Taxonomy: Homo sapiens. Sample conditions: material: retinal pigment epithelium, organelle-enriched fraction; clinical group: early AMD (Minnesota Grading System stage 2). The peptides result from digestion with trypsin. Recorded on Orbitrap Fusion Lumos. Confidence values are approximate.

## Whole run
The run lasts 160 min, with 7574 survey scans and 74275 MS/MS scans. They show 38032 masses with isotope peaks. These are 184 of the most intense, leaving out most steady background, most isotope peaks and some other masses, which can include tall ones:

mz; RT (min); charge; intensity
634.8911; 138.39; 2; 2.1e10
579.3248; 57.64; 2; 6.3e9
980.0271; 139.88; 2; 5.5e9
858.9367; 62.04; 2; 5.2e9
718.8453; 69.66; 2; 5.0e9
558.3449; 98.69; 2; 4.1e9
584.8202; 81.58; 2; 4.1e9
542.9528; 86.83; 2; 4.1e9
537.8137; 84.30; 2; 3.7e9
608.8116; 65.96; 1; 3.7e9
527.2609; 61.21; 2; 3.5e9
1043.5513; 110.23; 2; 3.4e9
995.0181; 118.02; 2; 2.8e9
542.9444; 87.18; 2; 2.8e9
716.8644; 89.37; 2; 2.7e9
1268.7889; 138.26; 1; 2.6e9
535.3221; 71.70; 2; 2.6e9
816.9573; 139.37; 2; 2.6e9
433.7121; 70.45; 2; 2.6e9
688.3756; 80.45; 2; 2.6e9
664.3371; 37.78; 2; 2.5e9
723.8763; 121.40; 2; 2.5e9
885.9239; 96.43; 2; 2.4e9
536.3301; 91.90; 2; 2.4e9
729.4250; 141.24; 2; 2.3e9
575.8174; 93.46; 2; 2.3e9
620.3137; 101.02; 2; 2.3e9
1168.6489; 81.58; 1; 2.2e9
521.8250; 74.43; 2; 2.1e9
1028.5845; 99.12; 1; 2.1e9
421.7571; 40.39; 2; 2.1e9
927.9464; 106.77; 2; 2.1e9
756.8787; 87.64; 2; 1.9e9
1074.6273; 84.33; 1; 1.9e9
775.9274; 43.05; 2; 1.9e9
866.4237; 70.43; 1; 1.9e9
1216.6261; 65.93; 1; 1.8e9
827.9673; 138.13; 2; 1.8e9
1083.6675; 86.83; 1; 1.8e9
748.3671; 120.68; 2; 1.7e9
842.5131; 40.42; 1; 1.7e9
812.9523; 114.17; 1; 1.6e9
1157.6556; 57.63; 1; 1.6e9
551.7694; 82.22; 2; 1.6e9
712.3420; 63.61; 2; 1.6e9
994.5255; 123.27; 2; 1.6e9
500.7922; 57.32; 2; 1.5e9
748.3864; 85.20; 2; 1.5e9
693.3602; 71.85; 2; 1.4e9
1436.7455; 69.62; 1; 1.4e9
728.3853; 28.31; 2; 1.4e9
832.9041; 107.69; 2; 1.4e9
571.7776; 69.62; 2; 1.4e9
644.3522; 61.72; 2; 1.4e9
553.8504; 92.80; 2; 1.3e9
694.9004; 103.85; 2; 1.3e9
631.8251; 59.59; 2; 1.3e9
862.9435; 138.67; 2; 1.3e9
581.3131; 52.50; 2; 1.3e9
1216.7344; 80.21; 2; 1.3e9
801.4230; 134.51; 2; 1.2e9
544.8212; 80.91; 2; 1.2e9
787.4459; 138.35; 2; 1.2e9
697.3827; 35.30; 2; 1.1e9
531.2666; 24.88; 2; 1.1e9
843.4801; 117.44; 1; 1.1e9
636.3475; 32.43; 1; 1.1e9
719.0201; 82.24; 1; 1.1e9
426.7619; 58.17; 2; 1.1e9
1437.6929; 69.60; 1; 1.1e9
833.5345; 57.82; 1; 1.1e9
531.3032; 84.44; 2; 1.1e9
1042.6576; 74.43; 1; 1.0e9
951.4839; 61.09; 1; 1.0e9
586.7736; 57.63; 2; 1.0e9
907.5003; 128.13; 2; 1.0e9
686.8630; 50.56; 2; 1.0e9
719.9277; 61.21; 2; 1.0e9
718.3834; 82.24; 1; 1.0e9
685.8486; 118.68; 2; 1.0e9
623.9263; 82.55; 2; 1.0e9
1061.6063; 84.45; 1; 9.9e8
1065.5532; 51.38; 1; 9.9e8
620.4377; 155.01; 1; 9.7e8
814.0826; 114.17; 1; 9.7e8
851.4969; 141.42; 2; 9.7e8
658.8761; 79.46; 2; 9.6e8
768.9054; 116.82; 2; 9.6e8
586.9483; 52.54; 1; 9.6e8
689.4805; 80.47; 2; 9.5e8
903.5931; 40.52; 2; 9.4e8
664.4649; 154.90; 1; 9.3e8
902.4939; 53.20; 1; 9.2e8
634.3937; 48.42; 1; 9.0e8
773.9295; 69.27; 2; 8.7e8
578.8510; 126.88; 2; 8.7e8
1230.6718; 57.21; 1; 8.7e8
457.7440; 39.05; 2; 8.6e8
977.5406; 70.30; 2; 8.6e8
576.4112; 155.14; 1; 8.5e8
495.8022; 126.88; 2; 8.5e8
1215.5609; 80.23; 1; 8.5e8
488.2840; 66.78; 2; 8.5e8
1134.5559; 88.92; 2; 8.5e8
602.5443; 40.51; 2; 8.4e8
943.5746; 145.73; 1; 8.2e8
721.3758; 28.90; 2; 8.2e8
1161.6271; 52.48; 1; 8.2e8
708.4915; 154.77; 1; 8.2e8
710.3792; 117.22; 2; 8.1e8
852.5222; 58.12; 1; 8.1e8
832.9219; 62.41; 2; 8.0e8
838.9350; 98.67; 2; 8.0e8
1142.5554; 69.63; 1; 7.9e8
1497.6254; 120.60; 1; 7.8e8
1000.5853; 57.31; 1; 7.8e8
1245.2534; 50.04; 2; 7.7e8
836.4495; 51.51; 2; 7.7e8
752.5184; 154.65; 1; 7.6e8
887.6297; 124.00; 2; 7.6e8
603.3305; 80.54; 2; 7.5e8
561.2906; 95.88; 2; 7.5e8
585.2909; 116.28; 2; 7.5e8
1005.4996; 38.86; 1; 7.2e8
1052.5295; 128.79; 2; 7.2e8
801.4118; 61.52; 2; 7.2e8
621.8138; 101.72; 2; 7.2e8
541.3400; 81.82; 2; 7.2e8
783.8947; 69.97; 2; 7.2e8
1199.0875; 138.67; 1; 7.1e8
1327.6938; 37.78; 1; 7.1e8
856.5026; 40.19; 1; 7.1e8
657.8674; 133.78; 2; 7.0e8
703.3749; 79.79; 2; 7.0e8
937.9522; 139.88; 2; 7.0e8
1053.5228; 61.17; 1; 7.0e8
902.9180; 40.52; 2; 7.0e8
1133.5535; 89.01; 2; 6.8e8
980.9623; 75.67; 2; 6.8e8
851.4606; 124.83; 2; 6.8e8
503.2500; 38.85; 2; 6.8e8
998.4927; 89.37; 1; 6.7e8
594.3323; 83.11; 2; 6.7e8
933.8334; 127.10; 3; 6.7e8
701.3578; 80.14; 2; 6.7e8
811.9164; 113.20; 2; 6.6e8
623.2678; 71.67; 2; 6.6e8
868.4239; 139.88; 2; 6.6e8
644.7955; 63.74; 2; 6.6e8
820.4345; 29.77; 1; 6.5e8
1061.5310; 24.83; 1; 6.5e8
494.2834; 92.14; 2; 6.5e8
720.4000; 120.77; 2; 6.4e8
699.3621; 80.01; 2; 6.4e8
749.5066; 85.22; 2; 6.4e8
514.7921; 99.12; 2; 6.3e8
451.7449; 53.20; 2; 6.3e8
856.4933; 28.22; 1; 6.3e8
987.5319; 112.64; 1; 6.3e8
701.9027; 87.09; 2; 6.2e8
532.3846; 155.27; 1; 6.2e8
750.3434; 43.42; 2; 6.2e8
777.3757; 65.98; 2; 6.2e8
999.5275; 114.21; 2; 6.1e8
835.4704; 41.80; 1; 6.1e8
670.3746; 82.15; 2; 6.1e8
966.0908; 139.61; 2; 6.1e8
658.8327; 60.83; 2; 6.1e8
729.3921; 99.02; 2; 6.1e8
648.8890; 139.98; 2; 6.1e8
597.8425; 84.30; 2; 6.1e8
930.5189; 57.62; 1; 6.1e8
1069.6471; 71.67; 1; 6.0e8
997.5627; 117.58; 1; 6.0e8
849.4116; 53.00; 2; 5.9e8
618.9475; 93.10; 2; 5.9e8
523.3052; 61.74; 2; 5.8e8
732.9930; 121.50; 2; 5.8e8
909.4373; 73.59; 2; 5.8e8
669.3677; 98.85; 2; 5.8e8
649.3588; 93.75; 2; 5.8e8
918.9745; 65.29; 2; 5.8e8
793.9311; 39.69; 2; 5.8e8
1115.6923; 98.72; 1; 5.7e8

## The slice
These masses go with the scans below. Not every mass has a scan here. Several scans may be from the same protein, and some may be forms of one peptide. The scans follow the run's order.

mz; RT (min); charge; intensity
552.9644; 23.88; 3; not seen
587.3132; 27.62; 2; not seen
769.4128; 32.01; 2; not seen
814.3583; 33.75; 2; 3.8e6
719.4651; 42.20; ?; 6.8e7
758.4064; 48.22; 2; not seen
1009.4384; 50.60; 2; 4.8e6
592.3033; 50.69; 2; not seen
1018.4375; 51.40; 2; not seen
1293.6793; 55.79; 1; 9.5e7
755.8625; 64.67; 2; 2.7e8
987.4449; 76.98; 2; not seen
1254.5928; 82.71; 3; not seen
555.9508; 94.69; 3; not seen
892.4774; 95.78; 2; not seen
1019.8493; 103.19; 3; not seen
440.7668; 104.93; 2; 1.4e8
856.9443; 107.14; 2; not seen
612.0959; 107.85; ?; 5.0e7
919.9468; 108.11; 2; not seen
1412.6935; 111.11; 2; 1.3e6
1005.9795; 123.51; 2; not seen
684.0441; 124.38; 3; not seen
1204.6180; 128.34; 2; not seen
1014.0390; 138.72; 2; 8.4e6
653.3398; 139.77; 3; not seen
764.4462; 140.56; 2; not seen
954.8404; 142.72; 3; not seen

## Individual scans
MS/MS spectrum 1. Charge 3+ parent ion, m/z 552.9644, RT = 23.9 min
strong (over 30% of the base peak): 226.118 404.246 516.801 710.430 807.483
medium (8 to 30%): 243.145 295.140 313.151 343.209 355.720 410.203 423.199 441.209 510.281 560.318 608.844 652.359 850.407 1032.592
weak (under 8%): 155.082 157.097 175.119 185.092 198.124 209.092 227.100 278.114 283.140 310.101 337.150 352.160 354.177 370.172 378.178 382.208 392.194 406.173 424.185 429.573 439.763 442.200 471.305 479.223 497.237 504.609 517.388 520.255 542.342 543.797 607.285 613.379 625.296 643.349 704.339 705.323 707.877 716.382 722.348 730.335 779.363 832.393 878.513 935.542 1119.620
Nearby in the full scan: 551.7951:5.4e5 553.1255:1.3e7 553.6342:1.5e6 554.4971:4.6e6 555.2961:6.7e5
Peak identities:
  175.119 y1
  343.209 y3
  471.305 y4
  542.342 y5
  613.379 y6
  710.430 y7
  355.720 y7++
  807.483 y8
  404.246 y8++
  878.513 y9
  439.763 y9++
  935.542 y10
  1032.592 y11
  516.801 y11++
  1119.620 y12
  560.318 y12++
  608.844 y13++
  652.359 y14++
  716.382 y15++
  510.281 y16+++
  226.118 b3
  354.177 b4
  441.209 b5
  625.296 b7
  722.348 b8
  779.363 b9
  850.407 b10
  643.349 y14-H2O++
  707.877 y15-NH3++
  337.150 b4-NH3
  423.199 b5-H2O
  424.185 b5-NH3
  520.255 b6-H2O
  607.285 b7-H2O
  704.339 b8-H2O
  705.323 b8-NH3
  832.393 b10-H2O
  198.124 a3
  155.082 internal GP
  157.097 internal SP-CO
  185.092 internal SP
  283.140 internal GPQ
  295.140 internal PQS-H2O
  313.151 internal PQS
  370.172 internal GPQS
  410.203 internal PQSP
  497.237 internal PQSPS
Call: AGPQSPSPGAPPAAKPAR
Match confidence: firm
Protein: Tetraspanin-10 (TSPAN10, Q9H1Z9)

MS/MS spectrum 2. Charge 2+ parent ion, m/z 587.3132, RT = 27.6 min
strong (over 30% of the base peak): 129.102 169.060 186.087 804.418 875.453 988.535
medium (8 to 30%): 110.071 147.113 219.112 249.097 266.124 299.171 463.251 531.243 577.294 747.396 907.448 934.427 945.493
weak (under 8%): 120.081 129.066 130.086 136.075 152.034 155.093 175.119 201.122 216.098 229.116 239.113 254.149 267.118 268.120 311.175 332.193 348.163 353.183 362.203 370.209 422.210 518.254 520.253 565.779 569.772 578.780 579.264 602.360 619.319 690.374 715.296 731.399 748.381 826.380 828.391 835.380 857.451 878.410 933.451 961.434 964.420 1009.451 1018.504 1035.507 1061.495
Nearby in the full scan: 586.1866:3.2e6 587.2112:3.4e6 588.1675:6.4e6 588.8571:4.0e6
Peak identities:
  147.113 y1
  362.203 y4
  463.251 y5
  577.294 y6
  690.374 y7
  747.396 y8
  804.418 y9
  875.453 y10
  988.535 y11
  186.087 b2
  299.171 b3
  370.209 b4
  129.102 y1-H2O
  130.086 y1-NH3
  201.122 y2-NH3
  857.451 y10-H2O
  169.060 b2-NH3
  353.183 b4-NH3
  129.066 internal AG
  216.098 internal NT
Call: GQIAGGINTGSAK
Match confidence: firm
Protein: Fibronectin type-III domain-containing protein 3A (FNDC3A, Q9Y2H6)

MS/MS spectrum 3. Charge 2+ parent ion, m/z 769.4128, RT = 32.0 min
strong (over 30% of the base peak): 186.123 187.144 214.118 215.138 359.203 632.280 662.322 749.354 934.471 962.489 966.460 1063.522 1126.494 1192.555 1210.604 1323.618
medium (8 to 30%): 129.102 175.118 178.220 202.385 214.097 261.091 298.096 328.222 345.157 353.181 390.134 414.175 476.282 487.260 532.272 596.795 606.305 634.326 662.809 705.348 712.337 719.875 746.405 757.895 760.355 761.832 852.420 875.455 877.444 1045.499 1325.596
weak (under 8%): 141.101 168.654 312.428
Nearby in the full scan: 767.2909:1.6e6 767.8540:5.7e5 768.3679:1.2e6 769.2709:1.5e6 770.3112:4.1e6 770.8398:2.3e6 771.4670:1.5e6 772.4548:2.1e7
Peak identities:
  175.118 y1
  746.405 y6
  875.455 y7
  962.489 y8
  1063.522 y9
  532.272 y9++
  1210.604 y10
  215.138 b2
  328.222 b3
  596.795 y10-H2O++
  187.144 a2
Call: TLLFTSEGEKEKR
Match confidence: firm
Protein: Carbonic anhydrase 5B, mitochondrial (CA5B, Q9Y2D0)
Apparently also in the isolation window: FEHC[+57.0215]NFNDVTTR, 2+, precursor 770.33. Ions: b3 414.175, y4 476.282, y6 705.348, y7 852.420, y8 966.460, y9 1126.494

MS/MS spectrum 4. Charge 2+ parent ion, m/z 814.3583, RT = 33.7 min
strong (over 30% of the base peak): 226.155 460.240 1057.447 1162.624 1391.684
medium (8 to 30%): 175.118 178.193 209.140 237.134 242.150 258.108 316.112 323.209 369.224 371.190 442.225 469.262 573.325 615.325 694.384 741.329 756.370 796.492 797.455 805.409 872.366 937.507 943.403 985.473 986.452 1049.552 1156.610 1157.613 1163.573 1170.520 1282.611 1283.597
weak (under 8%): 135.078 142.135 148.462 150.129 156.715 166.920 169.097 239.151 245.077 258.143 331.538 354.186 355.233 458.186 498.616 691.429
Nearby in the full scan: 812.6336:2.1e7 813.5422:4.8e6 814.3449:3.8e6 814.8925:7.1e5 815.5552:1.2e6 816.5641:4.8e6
Peak identities:
  175.118 y1
  741.329 y7
  872.366 y8
  943.403 y9
  1057.447 y10
  1170.520 y11
  258.108 b3
  458.186 b5
  316.112 internal ADE
Call: AADEALNAMTSN[-17.0265]GSHR
Match confidence: speculative
Protein: Stromal interaction molecule 1 (STIM1, Q13586), if the peptide is right

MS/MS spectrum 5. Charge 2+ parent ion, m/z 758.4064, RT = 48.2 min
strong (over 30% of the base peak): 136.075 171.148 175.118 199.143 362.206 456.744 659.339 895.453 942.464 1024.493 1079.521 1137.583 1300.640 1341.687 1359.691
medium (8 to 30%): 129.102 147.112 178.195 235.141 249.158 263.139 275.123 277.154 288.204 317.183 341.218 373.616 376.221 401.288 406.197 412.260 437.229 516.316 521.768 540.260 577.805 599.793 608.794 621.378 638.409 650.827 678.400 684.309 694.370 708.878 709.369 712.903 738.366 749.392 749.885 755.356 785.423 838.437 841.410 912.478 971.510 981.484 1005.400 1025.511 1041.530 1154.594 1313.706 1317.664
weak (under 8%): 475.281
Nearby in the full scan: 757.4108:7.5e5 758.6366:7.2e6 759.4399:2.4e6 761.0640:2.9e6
Peak identities:
  175.118 y1
  638.409 y5
  912.478 y8
  456.744 y8++
  1041.530 y9
  1154.594 y10
  577.805 y10++
  1317.664 y11
  659.339 y11++
  708.878 y12++
  199.143 b2
  362.206 b3
  475.281 b4
  1341.687 b12
  621.378 y5-NH3
  678.400 y6-NH3
  838.437 y7-NH3
  895.453 y8-NH3
  1024.493 y9-NH3
  1137.583 y10-NH3
  1300.640 y11-NH3
  650.827 y11-NH3++
  171.148 a2
  749.392 prec-H2O++
  749.885 prec-NH3++
  235.141 internal VY-CO
  249.158 internal YL-CO
  263.139 internal VY
  277.154 internal YL
  376.221 internal VYL
  406.197 internal YLE
  136.075 imm Y
Call: VVYLEGC[+57.0215]GPPLRR
Match confidence: firm
Protein: Tetraspanin-10 (TSPAN10, Q9H1Z9)

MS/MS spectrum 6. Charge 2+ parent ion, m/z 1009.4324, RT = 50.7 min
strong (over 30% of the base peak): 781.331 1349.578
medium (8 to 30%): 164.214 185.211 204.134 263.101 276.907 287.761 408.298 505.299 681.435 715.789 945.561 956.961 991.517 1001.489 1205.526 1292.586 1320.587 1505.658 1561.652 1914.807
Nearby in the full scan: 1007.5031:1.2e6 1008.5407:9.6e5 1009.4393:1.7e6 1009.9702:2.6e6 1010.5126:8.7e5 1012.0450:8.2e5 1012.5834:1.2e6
Peak identities:
  204.134 y2
  505.299 y5
  1205.526 y12
  1349.578 y14
  1505.658 y16
  263.101 b2
Call: FDYSGVGSSD[-18.0106]GNSEESTLGK
Match confidence: speculative
Lower-ranked matches: FDYSGVGSS[-18.0106]DGNSEESTLGK (speculative); FDYSGVGSSDGNS[-18.0106]EESTLGK (speculative)
Protein: Palmitoyl-protein thioesterase ABHD10, mitochondrial (ABHD10, Q9NUJ1), if the peptide is right

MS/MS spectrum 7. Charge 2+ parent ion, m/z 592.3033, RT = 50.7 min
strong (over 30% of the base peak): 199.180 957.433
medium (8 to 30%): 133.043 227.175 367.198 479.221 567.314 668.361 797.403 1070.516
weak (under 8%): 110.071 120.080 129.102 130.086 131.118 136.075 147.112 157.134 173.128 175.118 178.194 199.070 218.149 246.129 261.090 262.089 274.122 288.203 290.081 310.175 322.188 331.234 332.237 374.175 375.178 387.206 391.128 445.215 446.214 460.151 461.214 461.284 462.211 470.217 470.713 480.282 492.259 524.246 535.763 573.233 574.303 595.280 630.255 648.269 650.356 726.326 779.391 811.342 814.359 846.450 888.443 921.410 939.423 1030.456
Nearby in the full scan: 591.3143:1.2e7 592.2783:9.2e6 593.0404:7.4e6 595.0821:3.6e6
Peak identities:
  147.112 y1
  310.175 y2
  367.198 y3
  480.282 y4
  567.314 y5
  668.361 y6
  797.403 y7
  957.433 y8
  479.221 y8++
  1070.516 y9
  535.763 y9++
  227.175 b2
  387.206 b3
  129.102 y1-H2O
  130.086 y1-NH3
  650.356 y6-H2O
  779.391 y7-H2O
  939.423 y8-H2O
  470.217 y8-H2O++
  199.180 a2
  246.129 internal LC[+57.0215]-CO
  274.122 internal LC[+57.0215]
  290.081 internal C[+57.0215]E
  391.128 internal C[+57.0215]ET
  133.043 imm C(cam)
  136.075 imm Y
Call: LLC[+57.0215]ETSLGYK
Match confidence: firm
Protein: Unconventional myosin-VIIa (MYO7A, Q13402) (or a close relative)

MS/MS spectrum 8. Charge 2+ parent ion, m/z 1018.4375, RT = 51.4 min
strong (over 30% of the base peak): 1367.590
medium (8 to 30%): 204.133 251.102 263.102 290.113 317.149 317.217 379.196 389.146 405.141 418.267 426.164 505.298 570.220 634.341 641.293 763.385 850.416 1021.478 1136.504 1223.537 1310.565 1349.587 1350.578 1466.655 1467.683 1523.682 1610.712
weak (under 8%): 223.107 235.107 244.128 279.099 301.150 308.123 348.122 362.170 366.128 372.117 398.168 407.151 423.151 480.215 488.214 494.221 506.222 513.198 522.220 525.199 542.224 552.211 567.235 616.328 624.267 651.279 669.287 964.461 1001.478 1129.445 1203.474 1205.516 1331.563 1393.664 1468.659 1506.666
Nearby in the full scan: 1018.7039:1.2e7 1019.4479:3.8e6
Peak identities:
  204.133 y2
  317.217 y3
  418.267 y4
  505.298 y5
  634.341 y6
  763.385 y7
  850.416 y8
  964.461 y9
  1021.478 y10
  1136.504 y11
  1223.537 y12
  1310.565 y13
  1367.590 y14
  1466.655 y15
  1523.682 y16
  1610.712 y17
  263.102 b2
  426.164 b3
  513.198 b4
  570.220 b5
  669.287 b6
  616.328 y6-H2O
  1205.516 y12-H2O
  1349.587 y14-H2O
  1350.578 y14-NH3
  1506.666 y16-NH3
  552.211 b5-H2O
  651.279 b6-H2O
  235.107 a2
  398.168 a3
  542.224 a5
  641.293 a6
  223.107 internal YS-CO
  244.128 internal SGV
  251.102 internal YS
  279.099 internal DY
  290.113 internal YSG-H2O
  301.150 internal SGVG
  308.123 internal YSG
  366.128 internal DYS
  423.151 internal DYSG
Call: FDYSGVGSSDGNSEESTLGK
Match confidence: firm
Protein: Palmitoyl-protein thioesterase ABHD10, mitochondrial (ABHD10, Q9NUJ1)

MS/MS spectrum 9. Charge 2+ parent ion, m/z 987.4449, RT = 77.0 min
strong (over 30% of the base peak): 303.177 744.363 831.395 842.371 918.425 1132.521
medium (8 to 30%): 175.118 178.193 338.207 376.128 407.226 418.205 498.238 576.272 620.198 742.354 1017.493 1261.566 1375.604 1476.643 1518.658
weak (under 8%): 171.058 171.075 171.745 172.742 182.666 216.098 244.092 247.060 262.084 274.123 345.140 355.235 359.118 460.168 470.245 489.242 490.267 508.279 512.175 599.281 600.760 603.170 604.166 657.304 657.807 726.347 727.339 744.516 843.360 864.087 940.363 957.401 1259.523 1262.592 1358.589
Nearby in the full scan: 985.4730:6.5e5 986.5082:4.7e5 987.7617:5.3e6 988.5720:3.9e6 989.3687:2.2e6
Peak identities:
  175.118 y1
  303.177 y2
  418.205 y3
  489.242 y4
  576.272 y5
  744.363 y7
  831.395 y8
  918.425 y9
  1017.493 y10
  1132.521 y11
  1261.566 y12
  1375.604 y13
  1476.643 y14
  338.207 b3
  498.238 b4
  599.281 b5
  842.371 b7
  957.401 b8
  726.347 y7-H2O
  727.339 y7-NH3
  1358.589 y13-NH3
  940.363 b8-NH3
  470.245 a4
  216.098 internal TN
  244.092 internal NE
  262.084 internal C[+57.0215]T
  274.123 internal LC[+57.0215]
  345.140 internal TNE
  359.118 internal NED
  376.128 internal C[+57.0215]TN
  460.168 internal TNED
Call: [-17.0265]-QLLC[+57.0215]TNEDVSSPASADQR
Match confidence: firm
Protein: Sideroflexin-4 (SFXN4, Q6P4A7)

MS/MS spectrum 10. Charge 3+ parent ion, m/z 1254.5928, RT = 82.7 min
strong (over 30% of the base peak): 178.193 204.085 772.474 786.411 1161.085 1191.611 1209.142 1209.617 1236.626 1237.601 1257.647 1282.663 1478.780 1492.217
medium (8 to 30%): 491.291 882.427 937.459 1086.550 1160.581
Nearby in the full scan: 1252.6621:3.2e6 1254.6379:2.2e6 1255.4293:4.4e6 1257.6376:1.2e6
Peak identities:
  786.411 y7
  1086.550 y9
  1282.663 y11
  1478.780 y13
  1160.581 y20++
  1257.647 y22++
  1492.217 y26++
  1161.085 y20++ iso1
Call: ASFGEGTEPDQEPPPPYQEQVPVPVYHPTPSQTR
Match confidence: tentative
Protein: RING finger protein 11 (RNF11, Q9Y3C5), if the peptide is right

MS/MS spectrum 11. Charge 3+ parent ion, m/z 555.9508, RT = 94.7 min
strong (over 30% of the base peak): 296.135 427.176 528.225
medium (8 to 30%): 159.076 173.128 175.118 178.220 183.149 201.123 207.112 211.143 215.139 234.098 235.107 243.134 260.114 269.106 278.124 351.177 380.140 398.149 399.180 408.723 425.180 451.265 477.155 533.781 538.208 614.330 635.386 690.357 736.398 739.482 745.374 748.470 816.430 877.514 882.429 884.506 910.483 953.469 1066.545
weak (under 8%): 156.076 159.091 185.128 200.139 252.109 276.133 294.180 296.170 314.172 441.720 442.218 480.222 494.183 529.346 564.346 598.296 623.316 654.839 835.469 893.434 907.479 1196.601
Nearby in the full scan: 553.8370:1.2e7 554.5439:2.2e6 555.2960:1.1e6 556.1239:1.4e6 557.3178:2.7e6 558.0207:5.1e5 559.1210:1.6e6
Peak identities:
  175.118 y1
  614.330 y4
  745.374 y5
  882.429 y6
  441.720 y6++
  953.469 y7
  1066.545 y8
  533.781 y8++
  598.296 y9++
  654.839 y10++
  690.357 y11++
  159.076 b2
  442.218 y6++ iso1
Call: SAQALELAHMLYYR
Match confidence: firm
Protein: Transmembrane protein 143 (TMEM143, Q96AN5)

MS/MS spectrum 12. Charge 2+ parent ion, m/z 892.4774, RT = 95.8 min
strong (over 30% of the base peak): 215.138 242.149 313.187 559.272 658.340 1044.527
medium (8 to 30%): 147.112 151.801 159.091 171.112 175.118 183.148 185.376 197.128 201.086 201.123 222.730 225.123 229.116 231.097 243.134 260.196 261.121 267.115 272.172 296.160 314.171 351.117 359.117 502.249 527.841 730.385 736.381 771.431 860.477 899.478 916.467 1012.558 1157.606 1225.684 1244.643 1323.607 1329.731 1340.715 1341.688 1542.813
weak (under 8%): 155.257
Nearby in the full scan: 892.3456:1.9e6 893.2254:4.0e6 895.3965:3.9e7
Peak identities:
  147.112 y1
  260.196 y2
  916.467 y8
  1044.527 y10
  1157.606 y11
  1244.643 y12
  736.381 y14++
  1542.813 y15
  242.149 b2
  313.187 b3
  225.123 b2-NH3
  296.160 b3-NH3
Call: IQALNSLGAGPFSHMIK
Match confidence: firm
Protein: Fibronectin type-III domain-containing protein 3A (FNDC3A, Q9Y2H6)

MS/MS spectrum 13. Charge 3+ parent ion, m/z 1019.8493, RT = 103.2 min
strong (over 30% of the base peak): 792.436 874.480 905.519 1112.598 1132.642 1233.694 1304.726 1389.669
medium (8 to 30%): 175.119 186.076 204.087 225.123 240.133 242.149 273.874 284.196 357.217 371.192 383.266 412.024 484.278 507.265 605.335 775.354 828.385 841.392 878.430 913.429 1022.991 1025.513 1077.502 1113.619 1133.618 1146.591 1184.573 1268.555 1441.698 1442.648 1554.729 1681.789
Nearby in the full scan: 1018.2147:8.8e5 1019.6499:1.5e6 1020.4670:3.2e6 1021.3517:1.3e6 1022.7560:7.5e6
Peak identities:
  175.119 y1
  792.436 y6
  905.519 y7
  1132.642 y9
  1233.694 y10
  1304.726 y11
  357.217 b3
  605.335 b5
  1025.513 b8
  484.278 y4-NH3
  240.133 b2-H2O
Call: KEVFTPWHSPSEDNVATNLIYQQVVR
Match confidence: good
Protein: Unconventional myosin-VIIa (MYO7A, Q13402)

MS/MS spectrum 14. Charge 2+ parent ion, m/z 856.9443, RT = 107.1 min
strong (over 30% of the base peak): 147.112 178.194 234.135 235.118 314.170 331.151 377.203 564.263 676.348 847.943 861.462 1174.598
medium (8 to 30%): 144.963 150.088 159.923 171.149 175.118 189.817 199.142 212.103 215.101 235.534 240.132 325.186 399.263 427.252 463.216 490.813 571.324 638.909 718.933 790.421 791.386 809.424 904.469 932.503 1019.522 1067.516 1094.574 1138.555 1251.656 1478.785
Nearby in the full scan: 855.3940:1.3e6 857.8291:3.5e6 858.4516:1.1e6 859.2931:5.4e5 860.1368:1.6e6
Peak identities:
  147.112 y1
  377.203 y3
  676.348 y6
  791.386 y7
  904.469 y8
  1067.516 y9
  1138.555 y10
  1251.656 y11
  1478.785 y13
  235.118 b2
  809.424 b7
  1094.574 b10
  331.151 b3-H2O
  1019.522 b9-H2O
  847.943 prec-H2O++
  212.103 internal PN
  325.186 internal PNI
Call: HPNILAYIDGLETEK
Match confidence: firm
Protein: N-terminal kinase-like protein (SCYL1, Q96KG9)
Apparently also in the isolation window: VVDLLNQAALITNDSK, 2+, precursor 857.47. Ions: b2 199.142, b3 314.170, b4 427.252, y4 463.216, y5 564.263, y8 861.462, y9 932.503, y11 1174.598

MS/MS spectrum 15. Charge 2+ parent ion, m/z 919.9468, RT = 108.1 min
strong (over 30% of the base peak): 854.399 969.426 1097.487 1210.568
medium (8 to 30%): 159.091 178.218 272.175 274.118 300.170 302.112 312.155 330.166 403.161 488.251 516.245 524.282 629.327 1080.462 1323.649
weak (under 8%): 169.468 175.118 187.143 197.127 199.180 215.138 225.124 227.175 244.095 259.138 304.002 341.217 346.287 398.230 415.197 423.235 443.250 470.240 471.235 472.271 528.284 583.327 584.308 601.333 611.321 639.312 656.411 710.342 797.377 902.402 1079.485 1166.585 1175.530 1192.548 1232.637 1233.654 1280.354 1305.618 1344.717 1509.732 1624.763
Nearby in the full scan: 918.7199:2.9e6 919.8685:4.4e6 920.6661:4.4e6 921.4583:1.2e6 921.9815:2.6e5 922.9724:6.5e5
Peak identities:
  175.118 y1
  423.235 y3
  524.282 y4
  639.312 y5
  710.342 y6
  797.377 y7
  854.399 y8
  969.426 y9
  1097.487 y10
  1210.568 y11
  1323.649 y12
  1509.732 y13
  1624.763 y14
  215.138 b2
  330.166 b3
  516.245 b4
  629.327 b5
  259.138 y2-NH3
  1079.485 y10-H2O
  1080.462 y10-NH3
  1192.548 y11-H2O
  197.127 b2-H2O
  312.155 b3-H2O
  611.321 b5-H2O
  187.143 a2
  488.251 a4
  601.333 a5
  199.180 internal IL-CO
  227.175 internal IL
  244.095 internal QD
  272.175 internal WI-CO
  274.118 internal DW-CO
  300.170 internal WI
  302.112 internal DW
  403.161 internal TDW
  415.197 internal DWI
  528.284 internal DWIL
  159.091 imm W
Call: LTDWILQDGSADTFTR
Match confidence: firm
Protein: Antigen peptide transporter 1 (TAP1, Q03518)

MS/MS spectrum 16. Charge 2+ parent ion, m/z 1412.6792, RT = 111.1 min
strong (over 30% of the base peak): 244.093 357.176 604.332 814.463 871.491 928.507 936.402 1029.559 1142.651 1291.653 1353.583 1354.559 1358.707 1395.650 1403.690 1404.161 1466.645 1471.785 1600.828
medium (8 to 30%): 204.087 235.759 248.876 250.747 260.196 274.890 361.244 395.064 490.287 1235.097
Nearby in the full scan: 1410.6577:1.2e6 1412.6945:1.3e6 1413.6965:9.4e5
Peak identities:
  260.196 y2
  361.244 y3
  490.287 y4
  604.332 y5
  814.463 y7
  871.491 y8
  928.507 y9
  1029.559 y10
  1142.651 y11
  1358.707 y13
  1471.785 y14
  1600.828 y15
  244.093 b2
  357.176 b3
  936.402 b8
  1353.583 b11
  1466.645 b12
  1403.690 prec-H2O++
  1404.161 prec-NH3++
Call: NELFTDSEC[+57.0215]KEISEITGGPINETLK
Match confidence: firm
Protein: Malonyl-CoA decarboxylase, mitochondrial (MLYCD, O95822)

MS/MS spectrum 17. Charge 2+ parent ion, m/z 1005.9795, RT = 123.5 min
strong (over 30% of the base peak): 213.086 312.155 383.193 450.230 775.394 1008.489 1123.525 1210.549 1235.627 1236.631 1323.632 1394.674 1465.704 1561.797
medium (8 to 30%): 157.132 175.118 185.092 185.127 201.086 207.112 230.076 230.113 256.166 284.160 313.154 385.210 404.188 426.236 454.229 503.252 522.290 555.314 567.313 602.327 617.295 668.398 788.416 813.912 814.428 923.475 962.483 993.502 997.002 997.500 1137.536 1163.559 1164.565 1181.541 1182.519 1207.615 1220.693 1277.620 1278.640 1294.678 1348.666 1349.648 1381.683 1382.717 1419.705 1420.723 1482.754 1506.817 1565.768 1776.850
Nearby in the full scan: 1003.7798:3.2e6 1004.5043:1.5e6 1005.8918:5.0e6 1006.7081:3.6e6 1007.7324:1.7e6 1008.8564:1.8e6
Peak identities:
  175.118 y1
  404.188 y3
  503.252 y4
  602.327 y5
  788.416 y6
  1008.489 y8
  1123.525 y9
  1210.549 y10
  1323.632 y11
  1394.674 y12
  1465.704 y13
  1776.850 y16
  617.295 b6
  207.112 a2
  256.166 internal AAL
  312.155 internal PDV
  383.193 internal PDVA
  454.229 internal PDVAA
  567.313 internal PDVAAL
Call: AYPDVAALSDGYWVVS[+27.9949]NR
Match confidence: good
Protein: Tripeptidyl-peptidase 1 (TPP1, O14773)

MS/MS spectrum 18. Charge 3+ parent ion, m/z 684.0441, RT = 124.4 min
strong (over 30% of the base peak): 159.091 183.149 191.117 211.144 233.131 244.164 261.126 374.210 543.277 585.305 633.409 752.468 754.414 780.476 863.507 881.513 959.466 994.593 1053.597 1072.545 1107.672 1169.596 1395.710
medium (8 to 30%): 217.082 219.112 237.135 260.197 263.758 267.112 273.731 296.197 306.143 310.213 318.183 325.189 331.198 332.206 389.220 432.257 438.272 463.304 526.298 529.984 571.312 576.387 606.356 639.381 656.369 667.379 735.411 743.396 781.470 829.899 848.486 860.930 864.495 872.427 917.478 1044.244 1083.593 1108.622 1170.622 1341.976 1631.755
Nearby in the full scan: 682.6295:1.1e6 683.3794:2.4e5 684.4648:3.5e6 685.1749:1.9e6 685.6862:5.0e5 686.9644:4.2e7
Peak identities:
  244.164 y2
  331.198 y3
  543.277 y5
  656.369 y6
  743.396 y7
  872.427 y8
  959.466 y9
  1072.545 y10
  1169.596 y11
  585.305 y11++
  237.135 b2
  463.304 b4
  576.387 b5
  633.409 b6
  780.476 b7
  881.513 b8
  332.206 b3-H2O
  863.507 b8-H2O
  432.257 b8-H2O++
  306.143 internal GFT
  318.183 internal LGF
Call: HVLLLGFTPLSESIPDSPK
Match confidence: firm
Protein: Fatty acid hydroxylase domain-containing protein 2 (FAXDC2, Q96IV6)
Apparently also in the isolation window: M[+15.9949]LLLEILHEIK, 2+, precursor 684.40. Ions: y2 260.197, b2 261.126, b3 374.210, y4 526.298, y5 639.381, y6 752.468, y8 994.593, y9 1107.672

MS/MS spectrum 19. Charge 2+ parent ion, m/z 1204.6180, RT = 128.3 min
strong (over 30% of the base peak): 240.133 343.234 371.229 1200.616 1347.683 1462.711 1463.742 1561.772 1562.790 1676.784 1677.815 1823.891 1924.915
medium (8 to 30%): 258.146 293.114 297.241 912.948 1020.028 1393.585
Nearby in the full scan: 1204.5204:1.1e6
Peak identities:
  1200.616 y10
  1347.683 y11
  1462.711 y12
  1561.772 y13
  1676.784 y14
  1823.891 y15
  1924.915 y16
  258.146 b3
  371.229 b4
  1562.790 b14
  240.133 b3-H2O
  343.234 a4
Call: GSLIITFDVDFPKEQLTEEAR
Match confidence: firm
Protein: DnaJ homolog subfamily B member 11 (DNAJB11, Q9UBS4)

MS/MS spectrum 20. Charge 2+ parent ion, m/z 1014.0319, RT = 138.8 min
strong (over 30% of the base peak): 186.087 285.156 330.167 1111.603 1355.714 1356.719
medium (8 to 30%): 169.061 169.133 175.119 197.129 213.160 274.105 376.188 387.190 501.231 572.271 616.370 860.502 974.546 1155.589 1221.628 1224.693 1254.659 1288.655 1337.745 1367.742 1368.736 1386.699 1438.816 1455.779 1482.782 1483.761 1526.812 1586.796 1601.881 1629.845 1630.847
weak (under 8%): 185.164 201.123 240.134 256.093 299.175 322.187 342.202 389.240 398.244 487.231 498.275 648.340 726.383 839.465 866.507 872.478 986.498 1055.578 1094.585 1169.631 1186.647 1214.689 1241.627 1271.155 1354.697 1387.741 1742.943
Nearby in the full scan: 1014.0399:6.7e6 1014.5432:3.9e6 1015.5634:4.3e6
Peak identities:
  389.240 y3
  616.370 y5
  866.507 y7
  498.275 y8++
  1155.589 y9
  1254.659 y10
  1367.742 y11
  1482.782 y12
  1629.845 y13
  1742.943 y14
  186.087 b2
  285.156 b3
  398.244 b4
  872.478 b8
  169.061 b2-NH3
  376.188 internal LFD
  1368.736 y11 iso1
  1630.847 y13 iso1
Call: GQVLFDLVC[+57.0215]EHLNLLEK
Match confidence: firm
Protein: Band 4.1-like protein 1 (EPB41L1, Q9H4G0)

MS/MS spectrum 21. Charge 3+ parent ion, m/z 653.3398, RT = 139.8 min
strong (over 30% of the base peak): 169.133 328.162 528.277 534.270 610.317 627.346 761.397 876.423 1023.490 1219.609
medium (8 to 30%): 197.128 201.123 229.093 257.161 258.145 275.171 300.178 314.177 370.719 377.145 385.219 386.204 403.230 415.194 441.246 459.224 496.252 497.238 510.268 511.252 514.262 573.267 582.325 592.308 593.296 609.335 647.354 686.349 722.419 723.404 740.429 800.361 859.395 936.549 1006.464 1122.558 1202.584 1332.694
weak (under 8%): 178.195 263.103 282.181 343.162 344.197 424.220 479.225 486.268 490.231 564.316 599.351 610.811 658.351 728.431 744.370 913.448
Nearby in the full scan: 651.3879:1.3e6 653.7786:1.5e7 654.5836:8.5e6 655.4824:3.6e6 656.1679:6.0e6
Peak identities:
  800.361 y7
  913.448 y8
  728.431 b7
Call: SPGIIFIPGYLSYMNGTK
Match confidence: tentative
Protein: Palmitoyl-protein thioesterase ABHD10, mitochondrial (ABHD10, Q9NUJ1), if the peptide is right
Apparently also in the isolation window: ISVNNVLPVFDNLMQQK, 3+, precursor 653.68. Ions: b2 201.123, y2 275.171, y3 403.230, b5 528.277, y4 534.270, b6 627.346, y5 647.354, b7 740.429, y6 761.397, y7 876.423, b9 936.549, y8 1023.490, y9 1122.558, y10 1219.609, y11 1332.694

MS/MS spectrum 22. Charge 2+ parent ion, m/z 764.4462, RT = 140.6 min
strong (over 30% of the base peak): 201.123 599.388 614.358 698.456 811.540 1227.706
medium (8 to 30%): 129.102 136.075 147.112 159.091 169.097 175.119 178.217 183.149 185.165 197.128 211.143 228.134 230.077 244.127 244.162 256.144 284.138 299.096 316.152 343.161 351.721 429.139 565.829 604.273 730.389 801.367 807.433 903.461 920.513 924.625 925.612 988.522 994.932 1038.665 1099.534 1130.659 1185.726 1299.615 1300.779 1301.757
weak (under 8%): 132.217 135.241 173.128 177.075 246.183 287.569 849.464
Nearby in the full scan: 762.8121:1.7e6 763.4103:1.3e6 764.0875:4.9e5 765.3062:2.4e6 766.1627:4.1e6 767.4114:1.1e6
Peak identities:
  175.119 y1
  599.388 y5
  698.456 y6
  811.540 y7
  924.625 y8
  1038.665 y9
  1185.726 y10
  228.134 b2
  343.161 b3
  604.273 b5
Call: INDFNLIVPILTR
Match confidence: firm
Protein: DnaJ homolog subfamily C member 28 (DNAJC28, Q9NX36)

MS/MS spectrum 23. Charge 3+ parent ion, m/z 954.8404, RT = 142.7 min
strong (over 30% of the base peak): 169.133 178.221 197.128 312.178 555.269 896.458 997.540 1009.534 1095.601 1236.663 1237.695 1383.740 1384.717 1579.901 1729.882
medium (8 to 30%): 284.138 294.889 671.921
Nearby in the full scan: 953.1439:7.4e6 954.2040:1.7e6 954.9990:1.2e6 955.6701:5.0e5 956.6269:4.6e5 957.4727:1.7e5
Peak identities:
  312.178 y2
  555.269 y4
  896.458 y7
  1009.534 y8
  1236.663 y11
  1383.740 y12
  197.128 b2
  1095.601 b11
  169.133 a2
  284.138 internal PW
Call: VPIPWVSGTSASTPVFGGILS[+27.9949]LINEHR
Match confidence: tentative
Protein: Tripeptidyl-peptidase 1 (TPP1, O14773), if the peptide is right

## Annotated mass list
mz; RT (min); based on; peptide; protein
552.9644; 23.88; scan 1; AGPQSPSPGAPPAAKPAR; TSPAN10
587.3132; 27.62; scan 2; GQIAGGINTGSAK; FNDC3A
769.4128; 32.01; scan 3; TLLFTSEGEKEKR; CA5B
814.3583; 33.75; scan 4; AADEALNAMTSN[-17.0265]GSHR (only a guess); STIM1, if the peptide is right
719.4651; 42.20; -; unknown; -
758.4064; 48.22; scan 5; VVYLEGC[+57.0215]GPPLRR; TSPAN10
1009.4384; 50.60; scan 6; FDYSGVGSSD[-18.0106]GNSEESTLGK (only a guess); ABHD10, if the peptide is right
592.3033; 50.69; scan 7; LLC[+57.0215]ETSLGYK; MYO7A (or a close relative)
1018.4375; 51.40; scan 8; FDYSGVGSSDGNSEESTLGK; ABHD10
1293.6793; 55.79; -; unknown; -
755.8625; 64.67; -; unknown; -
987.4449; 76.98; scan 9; [-17.0265]-QLLC[+57.0215]TNEDVSSPASADQR; SFXN4
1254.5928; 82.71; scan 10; ASFGEGTEPDQEPPPPYQEQVPVPVYHPTPSQTR (uncertain); RNF11, if the peptide is right
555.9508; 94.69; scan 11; SAQALELAHMLYYR; TMEM143
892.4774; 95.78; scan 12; IQALNSLGAGPFSHMIK; FNDC3A
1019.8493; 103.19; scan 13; KEVFTPWHSPSEDNVATNLIYQQVVR; MYO7A
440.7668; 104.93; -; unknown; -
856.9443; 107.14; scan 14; HPNILAYIDGLETEK; SCYL1
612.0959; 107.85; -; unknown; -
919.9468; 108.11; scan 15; LTDWILQDGSADTFTR; TAP1
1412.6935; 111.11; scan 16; NELFTDSEC[+57.0215]KEISEITGGPINETLK; MLYCD
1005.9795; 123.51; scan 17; AYPDVAALSDGYWVVS[+27.9949]NR; TPP1
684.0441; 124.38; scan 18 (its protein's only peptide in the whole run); HVLLLGFTPLSESIPDSPK; FAXDC2 (rests on one peptide)
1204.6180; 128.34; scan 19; GSLIITFDVDFPKEQLTEEAR; DNAJB11
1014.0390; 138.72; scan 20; GQVLFDLVC[+57.0215]EHLNLLEK; EPB41L1
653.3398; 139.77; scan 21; SPGIIFIPGYLSYMNGTK (uncertain); ABHD10, if the peptide is right
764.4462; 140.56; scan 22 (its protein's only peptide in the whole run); INDFNLIVPILTR; DNAJC28 (rests on one peptide)
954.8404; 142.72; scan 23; VPIPWVSGTSASTPVFGGILS[+27.9949]LINEHR (only a guess); TPP1, if the peptide is right

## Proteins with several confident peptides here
- Scans 1 and 5: 2 peptides of Tetraspanin-10 (TSPAN10, Q9H1Z9). These scans cover residues 273-285 and 337-354 of its 355 residues.
- Scans 2 and 12: 2 peptides of Fibronectin type-III domain-containing protein 3A (FNDC3A, Q9Y2H6). These scans cover residues 224-236 and 928-944 of its 1198 residues.
- Scans 7 and 13: 2 peptides of Unconventional myosin-VIIa (MYO7A, Q13402). These scans cover residues 1348-1373 and 2180-2189 of its 2215 residues. 1 of the peptides could also come from a close relative.